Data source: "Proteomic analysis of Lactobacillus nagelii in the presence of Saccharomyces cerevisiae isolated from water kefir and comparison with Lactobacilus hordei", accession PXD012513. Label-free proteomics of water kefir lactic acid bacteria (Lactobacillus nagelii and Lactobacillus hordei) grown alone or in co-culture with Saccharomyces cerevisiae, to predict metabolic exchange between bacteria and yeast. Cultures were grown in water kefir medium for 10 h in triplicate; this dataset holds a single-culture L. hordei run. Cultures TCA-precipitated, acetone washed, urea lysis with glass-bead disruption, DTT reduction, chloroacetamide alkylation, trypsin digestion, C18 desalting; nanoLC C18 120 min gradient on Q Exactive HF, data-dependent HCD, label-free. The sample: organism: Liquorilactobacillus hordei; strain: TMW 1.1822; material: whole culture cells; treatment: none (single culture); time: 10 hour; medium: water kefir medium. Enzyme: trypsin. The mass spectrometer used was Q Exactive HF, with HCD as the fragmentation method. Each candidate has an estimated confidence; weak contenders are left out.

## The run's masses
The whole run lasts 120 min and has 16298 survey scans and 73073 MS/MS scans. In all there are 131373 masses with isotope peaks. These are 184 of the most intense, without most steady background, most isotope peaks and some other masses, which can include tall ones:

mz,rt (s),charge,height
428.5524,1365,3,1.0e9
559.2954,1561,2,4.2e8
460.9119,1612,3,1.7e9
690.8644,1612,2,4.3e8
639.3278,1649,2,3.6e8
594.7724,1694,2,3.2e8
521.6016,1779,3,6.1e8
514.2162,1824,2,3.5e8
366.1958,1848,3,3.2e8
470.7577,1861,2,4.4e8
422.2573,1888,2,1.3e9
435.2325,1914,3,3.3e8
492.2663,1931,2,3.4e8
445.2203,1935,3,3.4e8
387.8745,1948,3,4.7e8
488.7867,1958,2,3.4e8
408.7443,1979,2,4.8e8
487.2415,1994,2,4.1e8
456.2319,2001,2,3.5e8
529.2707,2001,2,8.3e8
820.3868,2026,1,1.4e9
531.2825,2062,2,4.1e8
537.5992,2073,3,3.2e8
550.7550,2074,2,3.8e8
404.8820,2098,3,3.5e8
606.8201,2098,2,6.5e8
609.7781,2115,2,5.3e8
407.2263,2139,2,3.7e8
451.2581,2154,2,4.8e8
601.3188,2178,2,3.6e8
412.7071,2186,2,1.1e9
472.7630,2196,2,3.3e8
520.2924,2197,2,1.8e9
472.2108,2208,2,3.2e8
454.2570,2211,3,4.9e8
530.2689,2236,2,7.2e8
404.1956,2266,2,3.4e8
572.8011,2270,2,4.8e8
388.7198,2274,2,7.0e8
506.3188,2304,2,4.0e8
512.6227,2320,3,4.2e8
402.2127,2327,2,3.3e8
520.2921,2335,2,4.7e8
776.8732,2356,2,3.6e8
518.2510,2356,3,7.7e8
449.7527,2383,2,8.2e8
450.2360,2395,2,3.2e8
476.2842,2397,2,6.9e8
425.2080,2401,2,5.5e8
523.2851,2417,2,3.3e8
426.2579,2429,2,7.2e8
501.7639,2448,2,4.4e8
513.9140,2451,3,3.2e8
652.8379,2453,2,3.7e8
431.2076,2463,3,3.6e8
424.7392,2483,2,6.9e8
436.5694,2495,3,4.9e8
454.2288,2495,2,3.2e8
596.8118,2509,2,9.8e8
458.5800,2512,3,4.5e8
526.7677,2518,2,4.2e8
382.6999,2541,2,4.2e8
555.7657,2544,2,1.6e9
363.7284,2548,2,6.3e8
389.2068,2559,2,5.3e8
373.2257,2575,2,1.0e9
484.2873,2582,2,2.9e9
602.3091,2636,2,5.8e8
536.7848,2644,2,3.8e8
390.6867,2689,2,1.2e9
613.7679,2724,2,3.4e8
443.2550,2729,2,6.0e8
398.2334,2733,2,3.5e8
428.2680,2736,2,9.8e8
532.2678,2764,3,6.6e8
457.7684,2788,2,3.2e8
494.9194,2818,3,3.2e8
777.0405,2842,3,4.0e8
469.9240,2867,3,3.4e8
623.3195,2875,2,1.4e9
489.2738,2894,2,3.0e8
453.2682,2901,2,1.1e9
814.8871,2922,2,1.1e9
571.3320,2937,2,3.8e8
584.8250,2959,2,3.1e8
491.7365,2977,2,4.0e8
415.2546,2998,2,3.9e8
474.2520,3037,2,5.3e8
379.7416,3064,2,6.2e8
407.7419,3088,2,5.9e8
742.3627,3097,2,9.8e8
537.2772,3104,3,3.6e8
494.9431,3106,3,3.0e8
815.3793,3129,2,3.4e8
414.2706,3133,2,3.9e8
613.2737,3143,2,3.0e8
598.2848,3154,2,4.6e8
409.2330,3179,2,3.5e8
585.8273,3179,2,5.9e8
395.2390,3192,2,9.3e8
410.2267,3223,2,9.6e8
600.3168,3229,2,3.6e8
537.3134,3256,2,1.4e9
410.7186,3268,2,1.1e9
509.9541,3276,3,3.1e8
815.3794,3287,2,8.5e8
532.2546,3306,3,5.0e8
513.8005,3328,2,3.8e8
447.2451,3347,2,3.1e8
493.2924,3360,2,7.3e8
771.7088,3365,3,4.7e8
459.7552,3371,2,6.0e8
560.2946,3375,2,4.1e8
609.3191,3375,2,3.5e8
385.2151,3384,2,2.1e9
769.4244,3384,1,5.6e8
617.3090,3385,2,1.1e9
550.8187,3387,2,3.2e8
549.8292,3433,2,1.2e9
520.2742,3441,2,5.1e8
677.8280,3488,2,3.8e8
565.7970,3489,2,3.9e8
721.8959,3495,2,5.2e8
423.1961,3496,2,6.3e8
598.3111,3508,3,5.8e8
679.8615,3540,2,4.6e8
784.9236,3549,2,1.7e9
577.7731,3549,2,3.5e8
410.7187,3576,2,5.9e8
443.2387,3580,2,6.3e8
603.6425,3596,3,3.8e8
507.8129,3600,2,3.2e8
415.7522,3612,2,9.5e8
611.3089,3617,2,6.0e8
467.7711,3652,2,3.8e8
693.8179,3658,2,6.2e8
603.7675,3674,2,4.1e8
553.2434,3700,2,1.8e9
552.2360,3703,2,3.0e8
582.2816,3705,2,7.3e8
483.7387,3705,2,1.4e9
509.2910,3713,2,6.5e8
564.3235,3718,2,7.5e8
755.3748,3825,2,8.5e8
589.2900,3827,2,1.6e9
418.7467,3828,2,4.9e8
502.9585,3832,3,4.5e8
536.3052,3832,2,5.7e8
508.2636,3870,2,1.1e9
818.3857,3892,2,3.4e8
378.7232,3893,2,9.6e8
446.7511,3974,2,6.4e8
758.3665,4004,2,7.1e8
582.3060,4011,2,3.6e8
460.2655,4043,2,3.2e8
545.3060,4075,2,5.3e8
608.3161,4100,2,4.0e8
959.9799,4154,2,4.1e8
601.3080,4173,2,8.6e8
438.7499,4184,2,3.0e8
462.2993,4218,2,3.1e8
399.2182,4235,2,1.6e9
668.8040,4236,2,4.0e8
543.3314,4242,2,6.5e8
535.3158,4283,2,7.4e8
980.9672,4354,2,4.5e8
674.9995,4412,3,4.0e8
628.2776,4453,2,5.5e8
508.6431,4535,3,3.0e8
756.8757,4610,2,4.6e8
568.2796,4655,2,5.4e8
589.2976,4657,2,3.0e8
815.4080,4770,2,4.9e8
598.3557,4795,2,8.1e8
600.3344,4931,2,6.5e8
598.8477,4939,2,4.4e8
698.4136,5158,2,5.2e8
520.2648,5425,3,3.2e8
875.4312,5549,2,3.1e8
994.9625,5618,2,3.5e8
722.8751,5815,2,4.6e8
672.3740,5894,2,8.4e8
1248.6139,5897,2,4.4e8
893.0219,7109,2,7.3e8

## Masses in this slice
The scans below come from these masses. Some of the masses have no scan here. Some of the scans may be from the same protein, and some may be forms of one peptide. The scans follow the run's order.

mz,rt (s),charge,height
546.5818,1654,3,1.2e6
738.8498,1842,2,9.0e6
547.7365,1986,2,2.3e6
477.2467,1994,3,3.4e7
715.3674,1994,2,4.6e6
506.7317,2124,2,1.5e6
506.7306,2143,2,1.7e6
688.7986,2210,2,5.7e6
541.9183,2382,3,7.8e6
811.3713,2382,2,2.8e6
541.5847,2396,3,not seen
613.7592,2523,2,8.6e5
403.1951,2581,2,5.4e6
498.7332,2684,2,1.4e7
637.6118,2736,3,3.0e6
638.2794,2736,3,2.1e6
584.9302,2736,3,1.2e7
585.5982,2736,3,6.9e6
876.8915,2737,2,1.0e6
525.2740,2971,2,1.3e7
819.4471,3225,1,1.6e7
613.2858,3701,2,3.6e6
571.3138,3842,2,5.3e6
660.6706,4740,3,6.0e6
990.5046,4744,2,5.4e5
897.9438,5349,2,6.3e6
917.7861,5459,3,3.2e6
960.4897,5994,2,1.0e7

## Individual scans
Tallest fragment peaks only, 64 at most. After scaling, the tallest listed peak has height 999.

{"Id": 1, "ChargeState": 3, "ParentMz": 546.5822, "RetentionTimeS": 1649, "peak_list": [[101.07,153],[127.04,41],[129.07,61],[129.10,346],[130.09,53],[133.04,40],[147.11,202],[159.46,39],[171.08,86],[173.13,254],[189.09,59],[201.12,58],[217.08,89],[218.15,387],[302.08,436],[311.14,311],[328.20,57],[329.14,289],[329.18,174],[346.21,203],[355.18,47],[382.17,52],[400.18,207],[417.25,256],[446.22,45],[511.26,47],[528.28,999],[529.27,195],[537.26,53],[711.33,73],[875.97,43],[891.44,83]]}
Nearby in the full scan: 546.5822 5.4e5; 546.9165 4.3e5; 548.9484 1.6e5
Candidate peptides: {"TDNEM(+15.99)EEVKEAQAK": 0.90}
Ion assignments: 101.07: immonium Q | 129.10: y1-H2O+ | 130.09: y1-NH3+ | 147.11: y1+ | 189.09: a2+ | 201.12: y2-NH3+ | 217.08: b2+ | 218.15: y2+ | 311.14: int. EAQ-H2O | 328.20: y3-H2O+ | 329.14: int. EAQ | 329.18: y3-NH3+ | 346.21: y3+ | 400.18: int. EAQA | 417.25: y4+ | 528.28: y5-H2O+ | 529.27: y5-NH3+ | 711.33: y12++

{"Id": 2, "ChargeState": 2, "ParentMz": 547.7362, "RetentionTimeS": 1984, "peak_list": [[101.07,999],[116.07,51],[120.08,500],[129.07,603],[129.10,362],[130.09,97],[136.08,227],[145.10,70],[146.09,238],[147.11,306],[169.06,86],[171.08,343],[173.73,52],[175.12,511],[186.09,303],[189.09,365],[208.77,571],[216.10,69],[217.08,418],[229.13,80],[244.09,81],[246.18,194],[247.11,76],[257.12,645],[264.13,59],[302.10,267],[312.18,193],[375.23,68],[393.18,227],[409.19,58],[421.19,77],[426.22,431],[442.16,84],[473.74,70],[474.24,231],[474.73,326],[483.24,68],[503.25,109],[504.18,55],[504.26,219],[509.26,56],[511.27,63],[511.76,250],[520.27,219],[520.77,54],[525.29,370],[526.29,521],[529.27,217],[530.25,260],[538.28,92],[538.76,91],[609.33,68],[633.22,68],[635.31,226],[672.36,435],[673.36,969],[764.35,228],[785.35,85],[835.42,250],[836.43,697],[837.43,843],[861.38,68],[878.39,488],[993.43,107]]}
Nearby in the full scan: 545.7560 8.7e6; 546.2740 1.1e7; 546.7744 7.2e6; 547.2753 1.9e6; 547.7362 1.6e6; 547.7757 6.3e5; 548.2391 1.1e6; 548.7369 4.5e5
Candidate peptides: {"TDNEMEEVK": 0.99}
Ion assignments: 129.10: y1-H2O+ | 130.09: y1-NH3+ | 147.11: y1+ | 189.09: a2+ | 217.08: b2+ | 246.18: y2+ | 375.23: y3+ | 442.16: b4-H2O+ | 504.26: y4+ | 635.31: y5+ | 764.35: y6+ | 861.38: y7-NH3+ | 878.39: y7+ | 993.43: y8+
Another precursor seems to contribute: AGQYFVNHR (2+), giving 129.07: b2+ | 175.12: y1+ | 257.12: b3+ | 312.18: y2+ | 426.22: y3+ | 525.29: y4+ | 672.36: y5+ | 835.42: y6+

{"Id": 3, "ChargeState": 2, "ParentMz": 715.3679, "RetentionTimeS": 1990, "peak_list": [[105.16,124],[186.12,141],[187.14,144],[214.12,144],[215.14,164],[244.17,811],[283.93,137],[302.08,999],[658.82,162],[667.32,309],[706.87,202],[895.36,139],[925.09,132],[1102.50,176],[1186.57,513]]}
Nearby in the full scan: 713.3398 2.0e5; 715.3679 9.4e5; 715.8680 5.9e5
Candidate peptides: {"ITITDNREENPK": 0.90}
Ion assignments: 187.14: a2+ | 215.14: b2+ | 244.17: y2+ | 658.82: y11++ | 1102.50: y9+ | 1186.57: b10+

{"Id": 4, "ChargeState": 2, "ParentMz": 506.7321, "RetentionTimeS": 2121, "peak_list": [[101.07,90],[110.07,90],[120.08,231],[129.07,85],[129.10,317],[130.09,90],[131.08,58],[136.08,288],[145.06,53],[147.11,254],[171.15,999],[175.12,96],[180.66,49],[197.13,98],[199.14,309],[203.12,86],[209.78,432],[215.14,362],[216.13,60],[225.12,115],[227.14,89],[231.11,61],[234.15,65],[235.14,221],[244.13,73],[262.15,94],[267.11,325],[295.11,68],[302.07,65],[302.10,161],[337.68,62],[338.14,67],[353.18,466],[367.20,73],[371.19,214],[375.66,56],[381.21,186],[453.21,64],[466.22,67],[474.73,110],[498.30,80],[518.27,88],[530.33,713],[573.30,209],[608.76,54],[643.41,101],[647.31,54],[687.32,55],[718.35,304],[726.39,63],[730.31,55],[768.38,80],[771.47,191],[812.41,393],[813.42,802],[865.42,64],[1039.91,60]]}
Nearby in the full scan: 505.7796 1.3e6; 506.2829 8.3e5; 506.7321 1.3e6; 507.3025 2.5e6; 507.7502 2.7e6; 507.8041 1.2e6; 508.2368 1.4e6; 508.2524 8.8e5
Candidate peptides: {"M(+15.99)FAEHFSK": 0.99}
Ion assignments: 110.07: immonium H | 120.08: immonium F | 129.10: y1-H2O+ | 130.09: y1-NH3+ | 147.11: y1+ | 216.13: y2-H2O+ | 231.11: b2-CH4SO+ | 234.15: y2+ | 267.11: a2+ | 295.11: b2+ | 381.21: y3+ | 474.73: precursor-CH4SO++ | 518.27: y4+ | 647.31: y5+ | 718.35: y6+ | 865.42: y7+

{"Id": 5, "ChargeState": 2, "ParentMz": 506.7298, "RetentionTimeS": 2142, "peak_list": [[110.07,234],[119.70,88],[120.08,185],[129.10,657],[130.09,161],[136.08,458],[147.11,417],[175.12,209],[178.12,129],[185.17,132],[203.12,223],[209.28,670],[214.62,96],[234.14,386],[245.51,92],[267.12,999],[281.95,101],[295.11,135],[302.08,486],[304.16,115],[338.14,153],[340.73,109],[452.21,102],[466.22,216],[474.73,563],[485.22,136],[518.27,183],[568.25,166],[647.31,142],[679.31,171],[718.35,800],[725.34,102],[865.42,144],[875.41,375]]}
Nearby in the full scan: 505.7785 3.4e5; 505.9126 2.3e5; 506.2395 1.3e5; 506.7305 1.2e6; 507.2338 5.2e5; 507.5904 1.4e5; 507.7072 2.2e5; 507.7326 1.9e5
The same precursor as scan 4 and at about the same time. The peaks in common include scan 4's b2+, y1+, y2+, y4+, y5+, y6+ and y7+.
Candidate peptides: {"M(+15.99)FAEHFSK": 0.99}
Ion assignments: 110.07: immonium H | 120.08: immonium F | 129.10: y1-H2O+ | 130.09: y1-NH3+ | 147.11: y1+ | 234.14: y2+ | 267.12: a2+ | 295.11: b2+ | 338.14: int. AEH | 474.73: precursor-CH4SO++ | 485.22: int. FAEH | 518.27: y4+ | 568.25: b5-CH4SO+ | 647.31: y5+ | 718.35: y6+ | 865.42: y7+

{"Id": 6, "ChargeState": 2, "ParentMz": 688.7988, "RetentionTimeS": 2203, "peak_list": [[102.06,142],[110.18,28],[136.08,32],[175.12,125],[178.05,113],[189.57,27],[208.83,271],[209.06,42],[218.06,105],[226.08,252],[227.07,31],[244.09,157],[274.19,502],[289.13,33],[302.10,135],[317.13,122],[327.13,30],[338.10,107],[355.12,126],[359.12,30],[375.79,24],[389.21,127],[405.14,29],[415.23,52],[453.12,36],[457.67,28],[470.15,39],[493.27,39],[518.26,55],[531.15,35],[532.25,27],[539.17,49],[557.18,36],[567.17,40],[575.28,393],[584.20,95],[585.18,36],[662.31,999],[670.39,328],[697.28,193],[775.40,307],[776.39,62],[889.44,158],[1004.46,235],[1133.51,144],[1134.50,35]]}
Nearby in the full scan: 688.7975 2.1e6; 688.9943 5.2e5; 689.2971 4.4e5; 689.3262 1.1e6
Candidate peptides: {"ENEDNLSGEDVR": 0.99}
Ion assignments: 102.06: a1+ | 175.12: y1+ | 226.08: b2-H2O+ | 227.07: b2-NH3+ | 244.09: b2+ | 274.19: y2+ | 355.12: b3-H2O+ | 359.12: int. NED | 389.21: y3+ | 470.15: b4-H2O+ | 518.26: y4+ | 575.28: y5+ | 584.20: b5-H2O+ | 585.18: b5-NH3+ | 662.31: y6+ | 697.28: b6-H2O+ | 775.40: y7+ | 889.44: y8+ | 1004.46: y9+ | 1133.51: y10+

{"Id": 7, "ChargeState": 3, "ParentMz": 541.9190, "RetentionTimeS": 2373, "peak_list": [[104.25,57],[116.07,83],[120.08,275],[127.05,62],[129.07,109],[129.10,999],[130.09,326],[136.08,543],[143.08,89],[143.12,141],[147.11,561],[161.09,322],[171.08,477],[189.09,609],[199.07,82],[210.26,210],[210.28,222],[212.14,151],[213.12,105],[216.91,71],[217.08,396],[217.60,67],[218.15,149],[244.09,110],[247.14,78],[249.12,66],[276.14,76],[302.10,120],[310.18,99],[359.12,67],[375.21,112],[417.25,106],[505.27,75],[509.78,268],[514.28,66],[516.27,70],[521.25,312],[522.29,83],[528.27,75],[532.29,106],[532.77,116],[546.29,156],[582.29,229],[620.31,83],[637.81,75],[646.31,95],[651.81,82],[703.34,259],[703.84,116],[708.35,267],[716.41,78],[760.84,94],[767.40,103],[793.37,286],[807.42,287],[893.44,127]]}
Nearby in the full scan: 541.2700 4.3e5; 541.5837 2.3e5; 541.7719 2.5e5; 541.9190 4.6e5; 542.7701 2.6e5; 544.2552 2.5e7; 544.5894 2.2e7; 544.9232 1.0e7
Candidate peptides: {"TDNEMEEVKEAQAK as its M+2 isotope": 0.99}
Ion assignments: 129.10: y1-H2O+ | 130.09: y1-NH3+ | 147.11: y1+ | 189.09: a2+ | 199.07: b2-H2O+ | 217.08: b2+ | 218.15: y2+ | 359.12: int. DNE | 417.25: y4+ | 516.27: y9++ | 528.27: y5-H2O+ | 546.29: y5+ | 646.31: y11++ | 703.34: y12++ | 760.84: y13++

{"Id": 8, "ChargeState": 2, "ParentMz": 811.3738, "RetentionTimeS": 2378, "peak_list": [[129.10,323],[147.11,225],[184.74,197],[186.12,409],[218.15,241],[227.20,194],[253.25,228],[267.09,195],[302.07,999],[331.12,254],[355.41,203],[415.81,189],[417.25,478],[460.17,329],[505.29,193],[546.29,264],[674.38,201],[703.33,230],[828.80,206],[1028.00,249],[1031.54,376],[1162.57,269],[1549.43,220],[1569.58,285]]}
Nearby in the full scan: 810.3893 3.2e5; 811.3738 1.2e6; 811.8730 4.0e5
Relative to scan 1, this peptide measures about 15.99 Da lighter. The peaks in common include scan 1's y1+, y2+ and y4+. Moved by the same mass, divided by the ion's charge: that scan's y12++ to 703.33.
Candidate peptides: {"TDNEMEEVKEAQAK": 0.99}
Ion assignments: 129.10: y1-H2O+ | 147.11: y1+ | 218.15: y2+ | 331.12: b3+ | 417.25: y4+ | 460.17: b4+ | 546.29: y5+ | 674.38: y6+ | 703.33: y12++ | 1031.54: y9+ | 1162.57: y10+

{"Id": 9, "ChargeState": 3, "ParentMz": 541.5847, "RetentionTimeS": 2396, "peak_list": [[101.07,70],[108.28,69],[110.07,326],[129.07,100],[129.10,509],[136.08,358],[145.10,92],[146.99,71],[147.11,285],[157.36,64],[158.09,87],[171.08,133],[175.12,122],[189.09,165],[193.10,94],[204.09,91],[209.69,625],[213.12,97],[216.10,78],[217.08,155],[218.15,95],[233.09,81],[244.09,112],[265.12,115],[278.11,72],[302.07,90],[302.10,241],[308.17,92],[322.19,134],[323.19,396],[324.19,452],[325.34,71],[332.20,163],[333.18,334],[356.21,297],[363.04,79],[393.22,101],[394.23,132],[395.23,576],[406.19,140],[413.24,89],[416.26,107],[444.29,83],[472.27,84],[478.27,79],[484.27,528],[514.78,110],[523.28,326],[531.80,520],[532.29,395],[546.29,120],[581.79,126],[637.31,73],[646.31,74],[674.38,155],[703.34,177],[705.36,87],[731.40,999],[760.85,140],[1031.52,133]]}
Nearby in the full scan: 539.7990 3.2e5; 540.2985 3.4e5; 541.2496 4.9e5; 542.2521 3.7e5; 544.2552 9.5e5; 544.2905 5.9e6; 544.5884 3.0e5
Candidate peptides: {"TDNEMEEVKEAQAK as its M+1 isotope": 0.90}
Ion assignments: 101.07: immonium Q | 129.10: y1-H2O+ | 147.11: y1+ | 189.09: a2+ | 217.08: b2+ | 218.15: y2+ | 546.29: y5+ | 581.79: y10++ | 637.31: y11-H2O++ | 646.31: y11++ | 674.38: y6+ | 703.34: y12++ | 760.85: y13++ | 1031.52: y9+

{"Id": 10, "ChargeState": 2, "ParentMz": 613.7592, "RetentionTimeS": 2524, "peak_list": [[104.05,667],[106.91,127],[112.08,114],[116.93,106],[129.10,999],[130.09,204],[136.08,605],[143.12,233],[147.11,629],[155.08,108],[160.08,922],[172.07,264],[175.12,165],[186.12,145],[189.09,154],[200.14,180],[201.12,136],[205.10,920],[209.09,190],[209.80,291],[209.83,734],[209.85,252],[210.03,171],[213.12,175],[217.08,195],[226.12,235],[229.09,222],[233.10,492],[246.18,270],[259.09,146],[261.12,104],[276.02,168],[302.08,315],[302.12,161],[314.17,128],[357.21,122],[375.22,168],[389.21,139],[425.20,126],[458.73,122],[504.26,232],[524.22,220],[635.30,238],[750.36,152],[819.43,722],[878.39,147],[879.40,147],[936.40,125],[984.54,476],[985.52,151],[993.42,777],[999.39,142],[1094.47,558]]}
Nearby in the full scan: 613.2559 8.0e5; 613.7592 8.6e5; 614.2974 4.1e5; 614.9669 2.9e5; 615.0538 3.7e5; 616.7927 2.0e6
Candidate peptides: {"MTDNEMEEVK as its M+1 isotope": 0.99}
Ion assignments: 104.05: immonium M | 129.10: y1-H2O+ | 130.09: y1-NH3+ | 147.11: y1+ | 205.10: a2+ | 233.10: b2+ | 246.18: y2+ | 357.21: y3-H2O+ | 375.22: y3+ | 504.26: y4+ | 635.30: y5+ | 878.39: y7+ | 879.40: y7+ 13C | 993.42: y8+ | 1094.47: y9+

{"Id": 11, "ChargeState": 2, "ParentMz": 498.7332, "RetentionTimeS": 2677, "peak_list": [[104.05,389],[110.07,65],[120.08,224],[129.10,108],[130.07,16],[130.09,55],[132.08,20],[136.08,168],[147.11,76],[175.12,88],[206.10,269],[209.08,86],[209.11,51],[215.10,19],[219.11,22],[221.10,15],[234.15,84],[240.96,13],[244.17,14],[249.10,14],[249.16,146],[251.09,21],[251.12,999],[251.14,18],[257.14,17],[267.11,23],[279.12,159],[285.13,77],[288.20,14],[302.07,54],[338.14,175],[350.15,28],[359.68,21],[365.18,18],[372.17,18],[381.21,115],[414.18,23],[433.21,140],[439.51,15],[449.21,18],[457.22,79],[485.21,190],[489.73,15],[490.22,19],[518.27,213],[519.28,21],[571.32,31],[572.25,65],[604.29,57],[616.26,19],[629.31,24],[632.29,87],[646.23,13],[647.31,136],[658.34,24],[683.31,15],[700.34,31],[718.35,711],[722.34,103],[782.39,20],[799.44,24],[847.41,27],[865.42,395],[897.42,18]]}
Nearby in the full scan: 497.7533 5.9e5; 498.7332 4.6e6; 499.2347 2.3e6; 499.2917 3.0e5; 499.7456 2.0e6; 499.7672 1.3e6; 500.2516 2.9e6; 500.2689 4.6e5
Relative to scan 5, this peptide measures about 15.99 Da lighter. The peaks in common include that scan's y1+, y2+, y4+, y5+, y6+ and y7+. Moved by the same mass: that scan's b2+ to 279.12.
Candidate peptides: {"MFAEHFSK": 0.99}
Ion assignments: 104.05: immonium M | 110.07: immonium H | 120.08: immonium F | 129.10: y1-H2O+ | 130.09: y1-NH3+ | 147.11: y1+ | 219.11: int. FA | 234.15: y2+ | 249.10: int. EH-H2O | 251.12: a2+ | 257.14: int. HF-CO | 267.11: int. EH | 279.12: b2+ | 285.13: int. HF | 338.14: int. AEH | 350.15: b3+ | 359.68: y6++ | 372.17: int. HFS | 381.21: y3+ | 414.18: int. EHF | 433.21: y7++ | 485.21: int. FAEH | 489.73: precursor-H2O++ | 490.22: precursor-NH3++ | 518.27: y4+ | 616.26: b5+ | 629.31: y5-H2O+ | 647.31: y5+ | 700.34: y6-H2O+ | 718.35: y6+ | 847.41: y7-H2O+ | 865.42: y7+

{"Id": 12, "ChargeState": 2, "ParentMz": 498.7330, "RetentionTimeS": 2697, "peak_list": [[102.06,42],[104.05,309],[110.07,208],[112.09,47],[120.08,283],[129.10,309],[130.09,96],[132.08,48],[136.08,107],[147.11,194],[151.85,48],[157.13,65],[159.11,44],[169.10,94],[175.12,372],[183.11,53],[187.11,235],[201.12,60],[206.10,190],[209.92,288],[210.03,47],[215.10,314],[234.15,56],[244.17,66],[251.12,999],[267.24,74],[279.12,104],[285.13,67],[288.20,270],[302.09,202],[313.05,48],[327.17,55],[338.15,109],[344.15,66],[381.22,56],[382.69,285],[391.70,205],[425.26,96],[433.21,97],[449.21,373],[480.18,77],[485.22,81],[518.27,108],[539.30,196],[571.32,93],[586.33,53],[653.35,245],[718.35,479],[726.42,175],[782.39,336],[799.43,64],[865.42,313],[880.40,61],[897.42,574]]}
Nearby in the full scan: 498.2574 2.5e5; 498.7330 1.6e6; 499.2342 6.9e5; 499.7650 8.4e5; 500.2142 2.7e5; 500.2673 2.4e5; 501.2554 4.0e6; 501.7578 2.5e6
The same precursor as scan 11 and at about the same time. The peaks in common include that scan's b2+, y1+, y2+, y3+, y4+, y6+, y7+ and y7++.
Candidate peptides: {"MFAEHFSK": 0.99}
Ion assignments: 102.06: immonium E | 104.05: immonium M | 110.07: immonium H | 120.08: immonium F | 129.10: y1-H2O+ | 130.09: y1-NH3+ | 147.11: y1+ | 234.15: y2+ | 251.12: a2+ | 279.12: b2+ | 338.15: int. AEH | 381.22: y3+ | 433.21: y7++ | 485.22: int. FAEH | 518.27: y4+ | 718.35: y6+ | 865.42: y7+

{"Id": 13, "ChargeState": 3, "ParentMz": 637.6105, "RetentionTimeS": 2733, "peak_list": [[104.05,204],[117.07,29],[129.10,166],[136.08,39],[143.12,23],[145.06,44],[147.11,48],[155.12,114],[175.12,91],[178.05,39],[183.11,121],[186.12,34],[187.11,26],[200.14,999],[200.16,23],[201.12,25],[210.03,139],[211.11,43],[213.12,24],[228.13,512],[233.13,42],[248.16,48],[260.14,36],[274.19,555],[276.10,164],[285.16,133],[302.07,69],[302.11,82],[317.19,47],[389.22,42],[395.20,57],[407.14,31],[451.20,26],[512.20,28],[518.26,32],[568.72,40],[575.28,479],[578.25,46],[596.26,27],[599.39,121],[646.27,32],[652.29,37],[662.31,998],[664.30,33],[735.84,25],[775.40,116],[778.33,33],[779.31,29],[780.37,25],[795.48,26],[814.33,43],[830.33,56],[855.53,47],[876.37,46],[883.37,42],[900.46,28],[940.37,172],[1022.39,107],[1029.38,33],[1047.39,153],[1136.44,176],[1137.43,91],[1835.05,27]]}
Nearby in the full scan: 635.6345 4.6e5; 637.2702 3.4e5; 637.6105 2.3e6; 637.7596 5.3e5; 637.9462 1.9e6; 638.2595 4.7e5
Relative to scan 6, this peptide measures about 534.23 Da heavier. Recurring here: that scan's y1+, y2+, y3+, y4+, y5+, y6+ and y7+.
Candidate peptides: {"SGMMKENEDNLSGEDVR": 0.99}
Ion assignments: 104.05: immonium M | 117.07: a2+ | 145.06: b2+ | 175.12: y1+ | 183.11: int. LS-H2O | 200.14: int. NL-CO | 201.12: int. LS | 228.13: int. NL | 260.14: int. MK | 274.19: y2+ | 276.10: b3+ | 389.22: y3+ | 407.14: b4+ | 518.26: y4+ | 568.72: b10++ | 575.28: y5+ | 646.27: b6-H2O+ | 662.31: y6+ | 775.40: y7+ | 1022.39: b9+ | 1136.44: b10+

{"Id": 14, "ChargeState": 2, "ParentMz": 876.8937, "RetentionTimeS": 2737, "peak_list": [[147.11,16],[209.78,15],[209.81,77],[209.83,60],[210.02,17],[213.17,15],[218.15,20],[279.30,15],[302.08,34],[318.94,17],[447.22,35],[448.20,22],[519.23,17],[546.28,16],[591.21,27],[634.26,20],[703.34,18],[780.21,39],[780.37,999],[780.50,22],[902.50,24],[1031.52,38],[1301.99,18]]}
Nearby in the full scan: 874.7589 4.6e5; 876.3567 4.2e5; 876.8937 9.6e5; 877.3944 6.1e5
Compared with scan 8, this peptide measures about 131.04 Da heavier. The peaks in common include scan 8's y1+, y2+, y5+, y9+ and y12++. Moved by the same mass: scan 8's b4+ to 591.21 (b5+ here).
Candidate peptides: {"MTDNEMEEVKEAQAK": 0.90}
Ion assignments: 147.11: y1+ | 218.15: y2+ | 546.28: y5+ | 591.21: b5+ | 703.34: y12++ | 902.50: y8+ | 1031.52: y9+

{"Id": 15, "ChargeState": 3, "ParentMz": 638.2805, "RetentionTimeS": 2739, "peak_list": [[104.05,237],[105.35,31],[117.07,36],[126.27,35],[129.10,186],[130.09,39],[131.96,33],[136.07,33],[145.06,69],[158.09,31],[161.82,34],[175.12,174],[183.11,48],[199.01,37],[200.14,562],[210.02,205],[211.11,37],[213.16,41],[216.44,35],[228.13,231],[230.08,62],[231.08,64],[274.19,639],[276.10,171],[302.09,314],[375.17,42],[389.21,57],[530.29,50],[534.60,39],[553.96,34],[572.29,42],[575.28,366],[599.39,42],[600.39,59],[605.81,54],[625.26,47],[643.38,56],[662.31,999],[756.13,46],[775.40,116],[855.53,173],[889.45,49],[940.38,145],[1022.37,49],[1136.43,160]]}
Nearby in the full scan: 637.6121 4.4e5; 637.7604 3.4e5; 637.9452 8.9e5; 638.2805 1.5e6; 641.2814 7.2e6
Candidate peptides: {"SGMMKENEDNLSGEDVR as its M+2 isotope": 0.99}
Ion assignments: 104.05: immonium M | 117.07: a2+ | 145.06: b2+ | 158.09: y1-NH3+ | 175.12: y1+ | 200.14: int. NL-CO | 228.13: int. NL | 230.08: int. DN | 274.19: y2+ | 276.10: b3+ | 389.21: y3+ | 575.28: y5+ | 625.26: b11++ | 662.31: y6+ | 775.40: y7+ | 889.45: y8+ | 1136.43: b10+

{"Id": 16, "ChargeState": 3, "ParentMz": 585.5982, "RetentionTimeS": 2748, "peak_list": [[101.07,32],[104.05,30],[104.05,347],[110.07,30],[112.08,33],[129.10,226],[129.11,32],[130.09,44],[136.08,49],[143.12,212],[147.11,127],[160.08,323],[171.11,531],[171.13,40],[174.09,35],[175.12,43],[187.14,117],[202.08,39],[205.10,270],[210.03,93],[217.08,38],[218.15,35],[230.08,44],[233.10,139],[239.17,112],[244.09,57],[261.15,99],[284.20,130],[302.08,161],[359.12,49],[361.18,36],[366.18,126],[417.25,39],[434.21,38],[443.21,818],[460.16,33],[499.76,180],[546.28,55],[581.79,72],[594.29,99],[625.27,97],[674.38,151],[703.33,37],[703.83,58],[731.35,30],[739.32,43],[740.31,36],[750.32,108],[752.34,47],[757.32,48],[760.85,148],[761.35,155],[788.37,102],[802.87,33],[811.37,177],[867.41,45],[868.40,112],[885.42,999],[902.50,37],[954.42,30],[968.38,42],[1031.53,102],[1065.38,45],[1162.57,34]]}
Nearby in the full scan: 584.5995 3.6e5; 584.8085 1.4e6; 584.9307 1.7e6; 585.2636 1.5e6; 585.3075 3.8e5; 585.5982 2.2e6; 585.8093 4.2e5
Candidate peptides: {"MTDNEMEEVKEAQAK as its M+2 isotope": 0.99}
Ion assignments: 101.07: immonium Q | 104.05: immonium M | 129.10: y1-H2O+ | 130.09: y1-NH3+ | 147.11: y1+ | 205.10: a2+ | 218.15: y2+ | 233.10: b2+ | 359.12: int. DNE | 417.25: y4+ | 546.28: y5+ | 581.79: y10++ | 674.38: y6+ | 703.33: y12++ | 703.83: y12++ 13C | 752.34: y13-NH3++ | 760.85: y13++ | 761.35: y13++ 13C | 802.87: y14-NH3++ | 811.37: y14++ | 902.50: y8+ | 1031.53: y9+ | 1162.57: y10+

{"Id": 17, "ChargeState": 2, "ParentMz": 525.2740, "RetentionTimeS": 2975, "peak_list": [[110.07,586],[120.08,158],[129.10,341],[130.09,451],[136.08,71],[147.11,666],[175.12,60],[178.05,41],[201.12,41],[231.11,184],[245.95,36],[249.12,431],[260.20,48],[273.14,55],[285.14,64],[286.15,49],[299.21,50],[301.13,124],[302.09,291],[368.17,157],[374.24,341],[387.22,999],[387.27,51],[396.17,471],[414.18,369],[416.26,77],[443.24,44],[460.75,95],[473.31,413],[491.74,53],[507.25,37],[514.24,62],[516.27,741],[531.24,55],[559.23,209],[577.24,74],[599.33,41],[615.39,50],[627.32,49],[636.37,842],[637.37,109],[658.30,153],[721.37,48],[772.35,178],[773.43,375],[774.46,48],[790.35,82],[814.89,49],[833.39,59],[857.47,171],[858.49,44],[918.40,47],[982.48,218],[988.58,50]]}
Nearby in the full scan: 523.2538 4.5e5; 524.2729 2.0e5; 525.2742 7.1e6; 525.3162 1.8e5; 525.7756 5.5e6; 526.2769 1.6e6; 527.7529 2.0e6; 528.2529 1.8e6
Candidate peptides: {"EFHYVGGIK": 0.99}
Ion assignments: 110.07: immonium H | 120.08: immonium F | 129.10: y1-H2O+ | 130.09: y1-NH3+ | 136.08: immonium Y | 147.11: y1+ | 249.12: a2+ | 260.20: y2+ | 273.14: int. HY-CO | 285.14: int. FH | 299.21: y3-H2O+ | 301.13: int. HY | 374.24: y4+ | 387.22: y7++ | 396.17: b3-H2O+ | 414.18: b3+ | 460.75: y8++ | 473.31: y5+ | 516.27: precursor-H2O++ | 559.23: b4-H2O+ | 577.24: b4+ | 636.37: y6+ | 658.30: b5-H2O+ | 772.35: b7-H2O+ | 773.43: y7+ | 790.35: b7+

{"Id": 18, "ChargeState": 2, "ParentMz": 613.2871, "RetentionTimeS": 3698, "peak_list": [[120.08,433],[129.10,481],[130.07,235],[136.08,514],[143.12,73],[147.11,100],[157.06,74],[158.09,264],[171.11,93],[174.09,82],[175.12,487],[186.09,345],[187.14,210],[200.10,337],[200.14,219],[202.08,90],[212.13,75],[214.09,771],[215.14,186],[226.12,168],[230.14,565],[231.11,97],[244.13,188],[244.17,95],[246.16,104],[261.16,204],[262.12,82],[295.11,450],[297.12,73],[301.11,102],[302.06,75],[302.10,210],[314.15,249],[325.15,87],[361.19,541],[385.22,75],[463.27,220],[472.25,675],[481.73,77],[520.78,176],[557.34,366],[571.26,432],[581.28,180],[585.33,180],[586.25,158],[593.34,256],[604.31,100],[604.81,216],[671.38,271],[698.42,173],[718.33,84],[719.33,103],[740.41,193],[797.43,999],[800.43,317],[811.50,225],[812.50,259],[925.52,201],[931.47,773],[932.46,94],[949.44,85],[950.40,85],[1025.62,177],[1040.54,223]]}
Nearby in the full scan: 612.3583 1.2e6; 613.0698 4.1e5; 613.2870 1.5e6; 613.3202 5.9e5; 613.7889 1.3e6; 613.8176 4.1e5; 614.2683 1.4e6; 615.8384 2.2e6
Candidate peptides: {"FM(+15.99)MENPTIAR": 0.95}
Ion assignments: 120.08: immonium F | 158.09: y1-NH3+ | 175.12: y1+ | 231.11: b2-CH4SO+ | 246.16: y2+ | 295.11: b2+ | 557.34: y5+ | 671.38: y6+ | 800.43: y7+ | 931.47: y8+
Another precursor seems to contribute: AQNVIILPNNK (2+), giving 147.11: y1+ | 200.10: b2+ | 261.16: y2+ | 314.15: b3+ | 472.25: y4+ | 585.33: y5+ | 698.42: y6+

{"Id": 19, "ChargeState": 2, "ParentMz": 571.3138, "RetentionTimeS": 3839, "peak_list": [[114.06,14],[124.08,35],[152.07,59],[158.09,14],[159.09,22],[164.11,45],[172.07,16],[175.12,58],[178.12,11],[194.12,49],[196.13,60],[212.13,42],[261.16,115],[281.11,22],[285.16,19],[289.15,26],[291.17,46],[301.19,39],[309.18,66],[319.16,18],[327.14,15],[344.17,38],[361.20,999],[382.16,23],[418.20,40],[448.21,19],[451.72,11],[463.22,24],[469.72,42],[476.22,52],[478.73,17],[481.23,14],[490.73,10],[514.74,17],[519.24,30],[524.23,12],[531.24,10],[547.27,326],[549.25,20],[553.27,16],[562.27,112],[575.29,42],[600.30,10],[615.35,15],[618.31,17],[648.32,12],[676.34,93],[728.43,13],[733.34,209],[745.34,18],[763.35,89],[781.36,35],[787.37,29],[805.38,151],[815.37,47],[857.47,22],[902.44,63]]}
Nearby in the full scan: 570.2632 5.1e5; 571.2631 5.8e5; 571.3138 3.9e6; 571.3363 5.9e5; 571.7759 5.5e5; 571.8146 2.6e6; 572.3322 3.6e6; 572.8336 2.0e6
Candidate peptides: {"NGLEISNLPGK": 0.90}
Ion assignments: 172.07: b2+ | 285.16: b3+ | 301.19: y3+ | 615.35: y6+ | 728.43: y7+ | 857.47: y8+

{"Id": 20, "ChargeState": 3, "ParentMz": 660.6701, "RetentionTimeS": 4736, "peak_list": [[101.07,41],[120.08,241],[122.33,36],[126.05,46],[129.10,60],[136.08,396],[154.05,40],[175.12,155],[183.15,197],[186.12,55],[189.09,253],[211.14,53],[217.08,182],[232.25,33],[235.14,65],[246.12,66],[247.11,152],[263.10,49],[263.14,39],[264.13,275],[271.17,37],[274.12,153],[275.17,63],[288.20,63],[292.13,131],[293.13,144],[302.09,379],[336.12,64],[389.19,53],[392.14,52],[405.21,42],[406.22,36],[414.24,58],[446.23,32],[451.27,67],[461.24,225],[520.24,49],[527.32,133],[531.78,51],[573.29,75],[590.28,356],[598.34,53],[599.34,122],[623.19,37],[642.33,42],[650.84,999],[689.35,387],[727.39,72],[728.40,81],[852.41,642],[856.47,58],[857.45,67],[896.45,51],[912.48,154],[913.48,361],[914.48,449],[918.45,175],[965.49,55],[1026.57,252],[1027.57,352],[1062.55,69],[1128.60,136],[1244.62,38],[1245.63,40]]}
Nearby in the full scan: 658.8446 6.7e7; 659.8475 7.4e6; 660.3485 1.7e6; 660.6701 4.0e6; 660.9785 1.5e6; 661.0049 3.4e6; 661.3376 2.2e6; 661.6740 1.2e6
Candidate peptides: {"GKEVLFDEPIYVEGEQK": 0.99}
Ion assignments: 101.07: immonium Q | 120.08: immonium F | 129.10: y1-H2O+ | 136.08: immonium Y | 186.12: b2+ | 275.17: y2+ | 392.14: int. FDE | 414.24: b4+ | 461.24: y4+ | 527.32: b5+ | 531.78: y9++ | 590.28: y5+ | 689.35: y6+ | 852.41: y7+ | 918.45: b8+ | 965.49: y8+ | 1062.55: y9+ | 1128.60: b10+

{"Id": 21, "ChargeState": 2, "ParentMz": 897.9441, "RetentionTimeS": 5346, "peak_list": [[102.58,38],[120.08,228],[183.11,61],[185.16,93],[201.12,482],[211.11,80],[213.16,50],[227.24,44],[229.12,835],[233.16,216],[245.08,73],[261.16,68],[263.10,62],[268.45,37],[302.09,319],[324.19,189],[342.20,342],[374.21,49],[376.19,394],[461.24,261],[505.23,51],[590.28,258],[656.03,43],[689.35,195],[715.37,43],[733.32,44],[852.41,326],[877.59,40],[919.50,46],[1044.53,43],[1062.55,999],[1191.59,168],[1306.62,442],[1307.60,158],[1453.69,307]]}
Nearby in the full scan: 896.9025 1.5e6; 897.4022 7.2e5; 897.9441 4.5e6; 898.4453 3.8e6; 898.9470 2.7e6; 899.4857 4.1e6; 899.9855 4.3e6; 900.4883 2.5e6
Relative to scan 20, this peptide measures about 185.11 Da lighter. The peaks in common include scan 20's y4+, y5+, y6+, y7+ and y9+. Shifted by that mass: scan 20's b4+ to 229.12 (b2+ here), b5+ to 342.20 (b3+ here).
Candidate peptides: {"EVLFDEPIYVEGEQK": 0.99}
Ion assignments: 120.08: immonium F | 185.16: int. VL-CO | 201.12: a2+ | 211.11: b2-H2O+ | 213.16: int. VL | 229.12: b2+ | 233.16: int. LF-CO | 245.08: int. DE | 261.16: int. LF | 263.10: int. FD | 324.19: b3-H2O+ | 342.20: b3+ | 374.21: int. PIY | 376.19: int. LFD | 461.24: y4+ | 505.23: int. LFDE | 590.28: y5+ | 689.35: y6+ | 852.41: y7+ | 1044.53: y9-H2O+ | 1062.55: y9+ | 1191.59: y10+ | 1306.62: y11+ | 1453.69: y12+

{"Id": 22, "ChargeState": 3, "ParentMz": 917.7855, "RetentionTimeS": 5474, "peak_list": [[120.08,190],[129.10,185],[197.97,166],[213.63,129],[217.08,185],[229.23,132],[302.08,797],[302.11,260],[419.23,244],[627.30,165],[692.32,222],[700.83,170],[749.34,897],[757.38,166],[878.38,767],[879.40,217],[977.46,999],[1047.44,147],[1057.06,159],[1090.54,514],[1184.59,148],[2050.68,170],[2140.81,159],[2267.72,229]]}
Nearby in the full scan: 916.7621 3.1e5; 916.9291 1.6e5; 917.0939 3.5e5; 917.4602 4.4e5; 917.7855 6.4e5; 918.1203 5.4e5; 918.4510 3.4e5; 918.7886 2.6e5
Candidate peptides: {"LADNTSKDPEISELFIVEGDSAGGSAK as its M+1 isotope": 0.90}
Ion assignments: 120.08: immonium F | 129.10: y1-H2O+ | 217.08: int. SE | 419.23: y5+ | 627.30: b12-H2O++ | 692.32: y8+ | 700.83: b13++ | 749.34: y9+ | 757.38: b14++ | 878.38: y10+ | 977.46: y11+ | 1090.54: y12+ | 1184.59: b11+

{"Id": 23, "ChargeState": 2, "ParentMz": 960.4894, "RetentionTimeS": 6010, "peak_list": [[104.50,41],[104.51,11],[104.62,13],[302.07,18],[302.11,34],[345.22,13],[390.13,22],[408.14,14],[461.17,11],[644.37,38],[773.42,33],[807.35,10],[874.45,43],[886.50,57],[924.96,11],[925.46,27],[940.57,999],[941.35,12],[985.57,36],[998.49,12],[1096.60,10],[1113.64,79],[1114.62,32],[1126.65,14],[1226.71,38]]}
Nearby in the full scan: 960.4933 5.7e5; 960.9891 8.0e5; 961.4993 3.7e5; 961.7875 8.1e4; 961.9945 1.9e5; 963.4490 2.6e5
Candidate peptides: {"EYDASQIQVLEGLEAVR": 0.99}
Ion assignments: 345.22: y3+ | 390.13: b3-H2O+ | 408.14: b3+ | 461.17: b4-H2O+ | 644.37: y6+ | 773.42: y7+ | 807.35: b7+ | 886.50: y8+ | 985.57: y9+ | 1096.60: y10-NH3+ | 1226.71: y11+

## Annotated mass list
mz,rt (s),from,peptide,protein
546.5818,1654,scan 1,TDNEM(+15.99)EEVKEAQAK,gyrB
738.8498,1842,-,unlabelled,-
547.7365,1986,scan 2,TDNEMEEVK,gyrB
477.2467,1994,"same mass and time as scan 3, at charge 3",ITITDNREENPK,gyrB
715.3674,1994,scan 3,ITITDNREENPK,gyrB
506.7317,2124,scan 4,M(+15.99)FAEHFSK,gyrB
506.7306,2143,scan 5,M(+15.99)FAEHFSK,gyrB
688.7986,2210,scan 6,ENEDNLSGEDVR,gyrB
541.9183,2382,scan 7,TDNEMEEVKEAQAK as its M+2 isotope,gyrB
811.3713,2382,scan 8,TDNEMEEVKEAQAK,gyrB
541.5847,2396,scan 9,TDNEMEEVKEAQAK as its M+1 isotope,gyrB
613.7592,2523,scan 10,MTDNEMEEVK as its M+1 isotope,gyrB
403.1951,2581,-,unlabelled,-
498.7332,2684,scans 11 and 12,MFAEHFSK,gyrB
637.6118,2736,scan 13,SGMMKENEDNLSGEDVR,gyrB
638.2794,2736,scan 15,SGMMKENEDNLSGEDVR as its M+2 isotope,gyrB
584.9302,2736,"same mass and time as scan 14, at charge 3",MTDNEMEEVKEAQAK,gyrB
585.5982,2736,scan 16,MTDNEMEEVKEAQAK as its M+2 isotope,gyrB
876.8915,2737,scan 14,MTDNEMEEVKEAQAK,gyrB
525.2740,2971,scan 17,EFHYVGGIK,gyrB
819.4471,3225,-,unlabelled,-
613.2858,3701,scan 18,FM(+15.99)MENPTIAR,gyrB
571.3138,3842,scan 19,NGLEISNLPGK,gyrB
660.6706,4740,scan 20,GKEVLFDEPIYVEGEQK,gyrB
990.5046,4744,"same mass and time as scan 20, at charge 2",GKEVLFDEPIYVEGEQK,gyrB
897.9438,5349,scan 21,EVLFDEPIYVEGEQK,gyrB
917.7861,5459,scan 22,LADNTSKDPEISELFIVEGDSAGGSAK as its M+1 isotope,gyrB
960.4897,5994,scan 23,EYDASQIQVLEGLEAVR,gyrB

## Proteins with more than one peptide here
- Scans 1, 2, 3, 4, 5, 6, 7, 8, 9, 10, 11, 12, 13, 14, 15, 16, 17, 18, 19, 20, 21, 22 and 23: 15 peptides of DNA gyrase subunit B (gyrB, A0A3S6QLJ1, Liquorilactobacillus hordei). These scans cover residues 1-32, 216-227, 230-238, 247-263, 315-331, 367-384 and 411-448 of its 649 residues.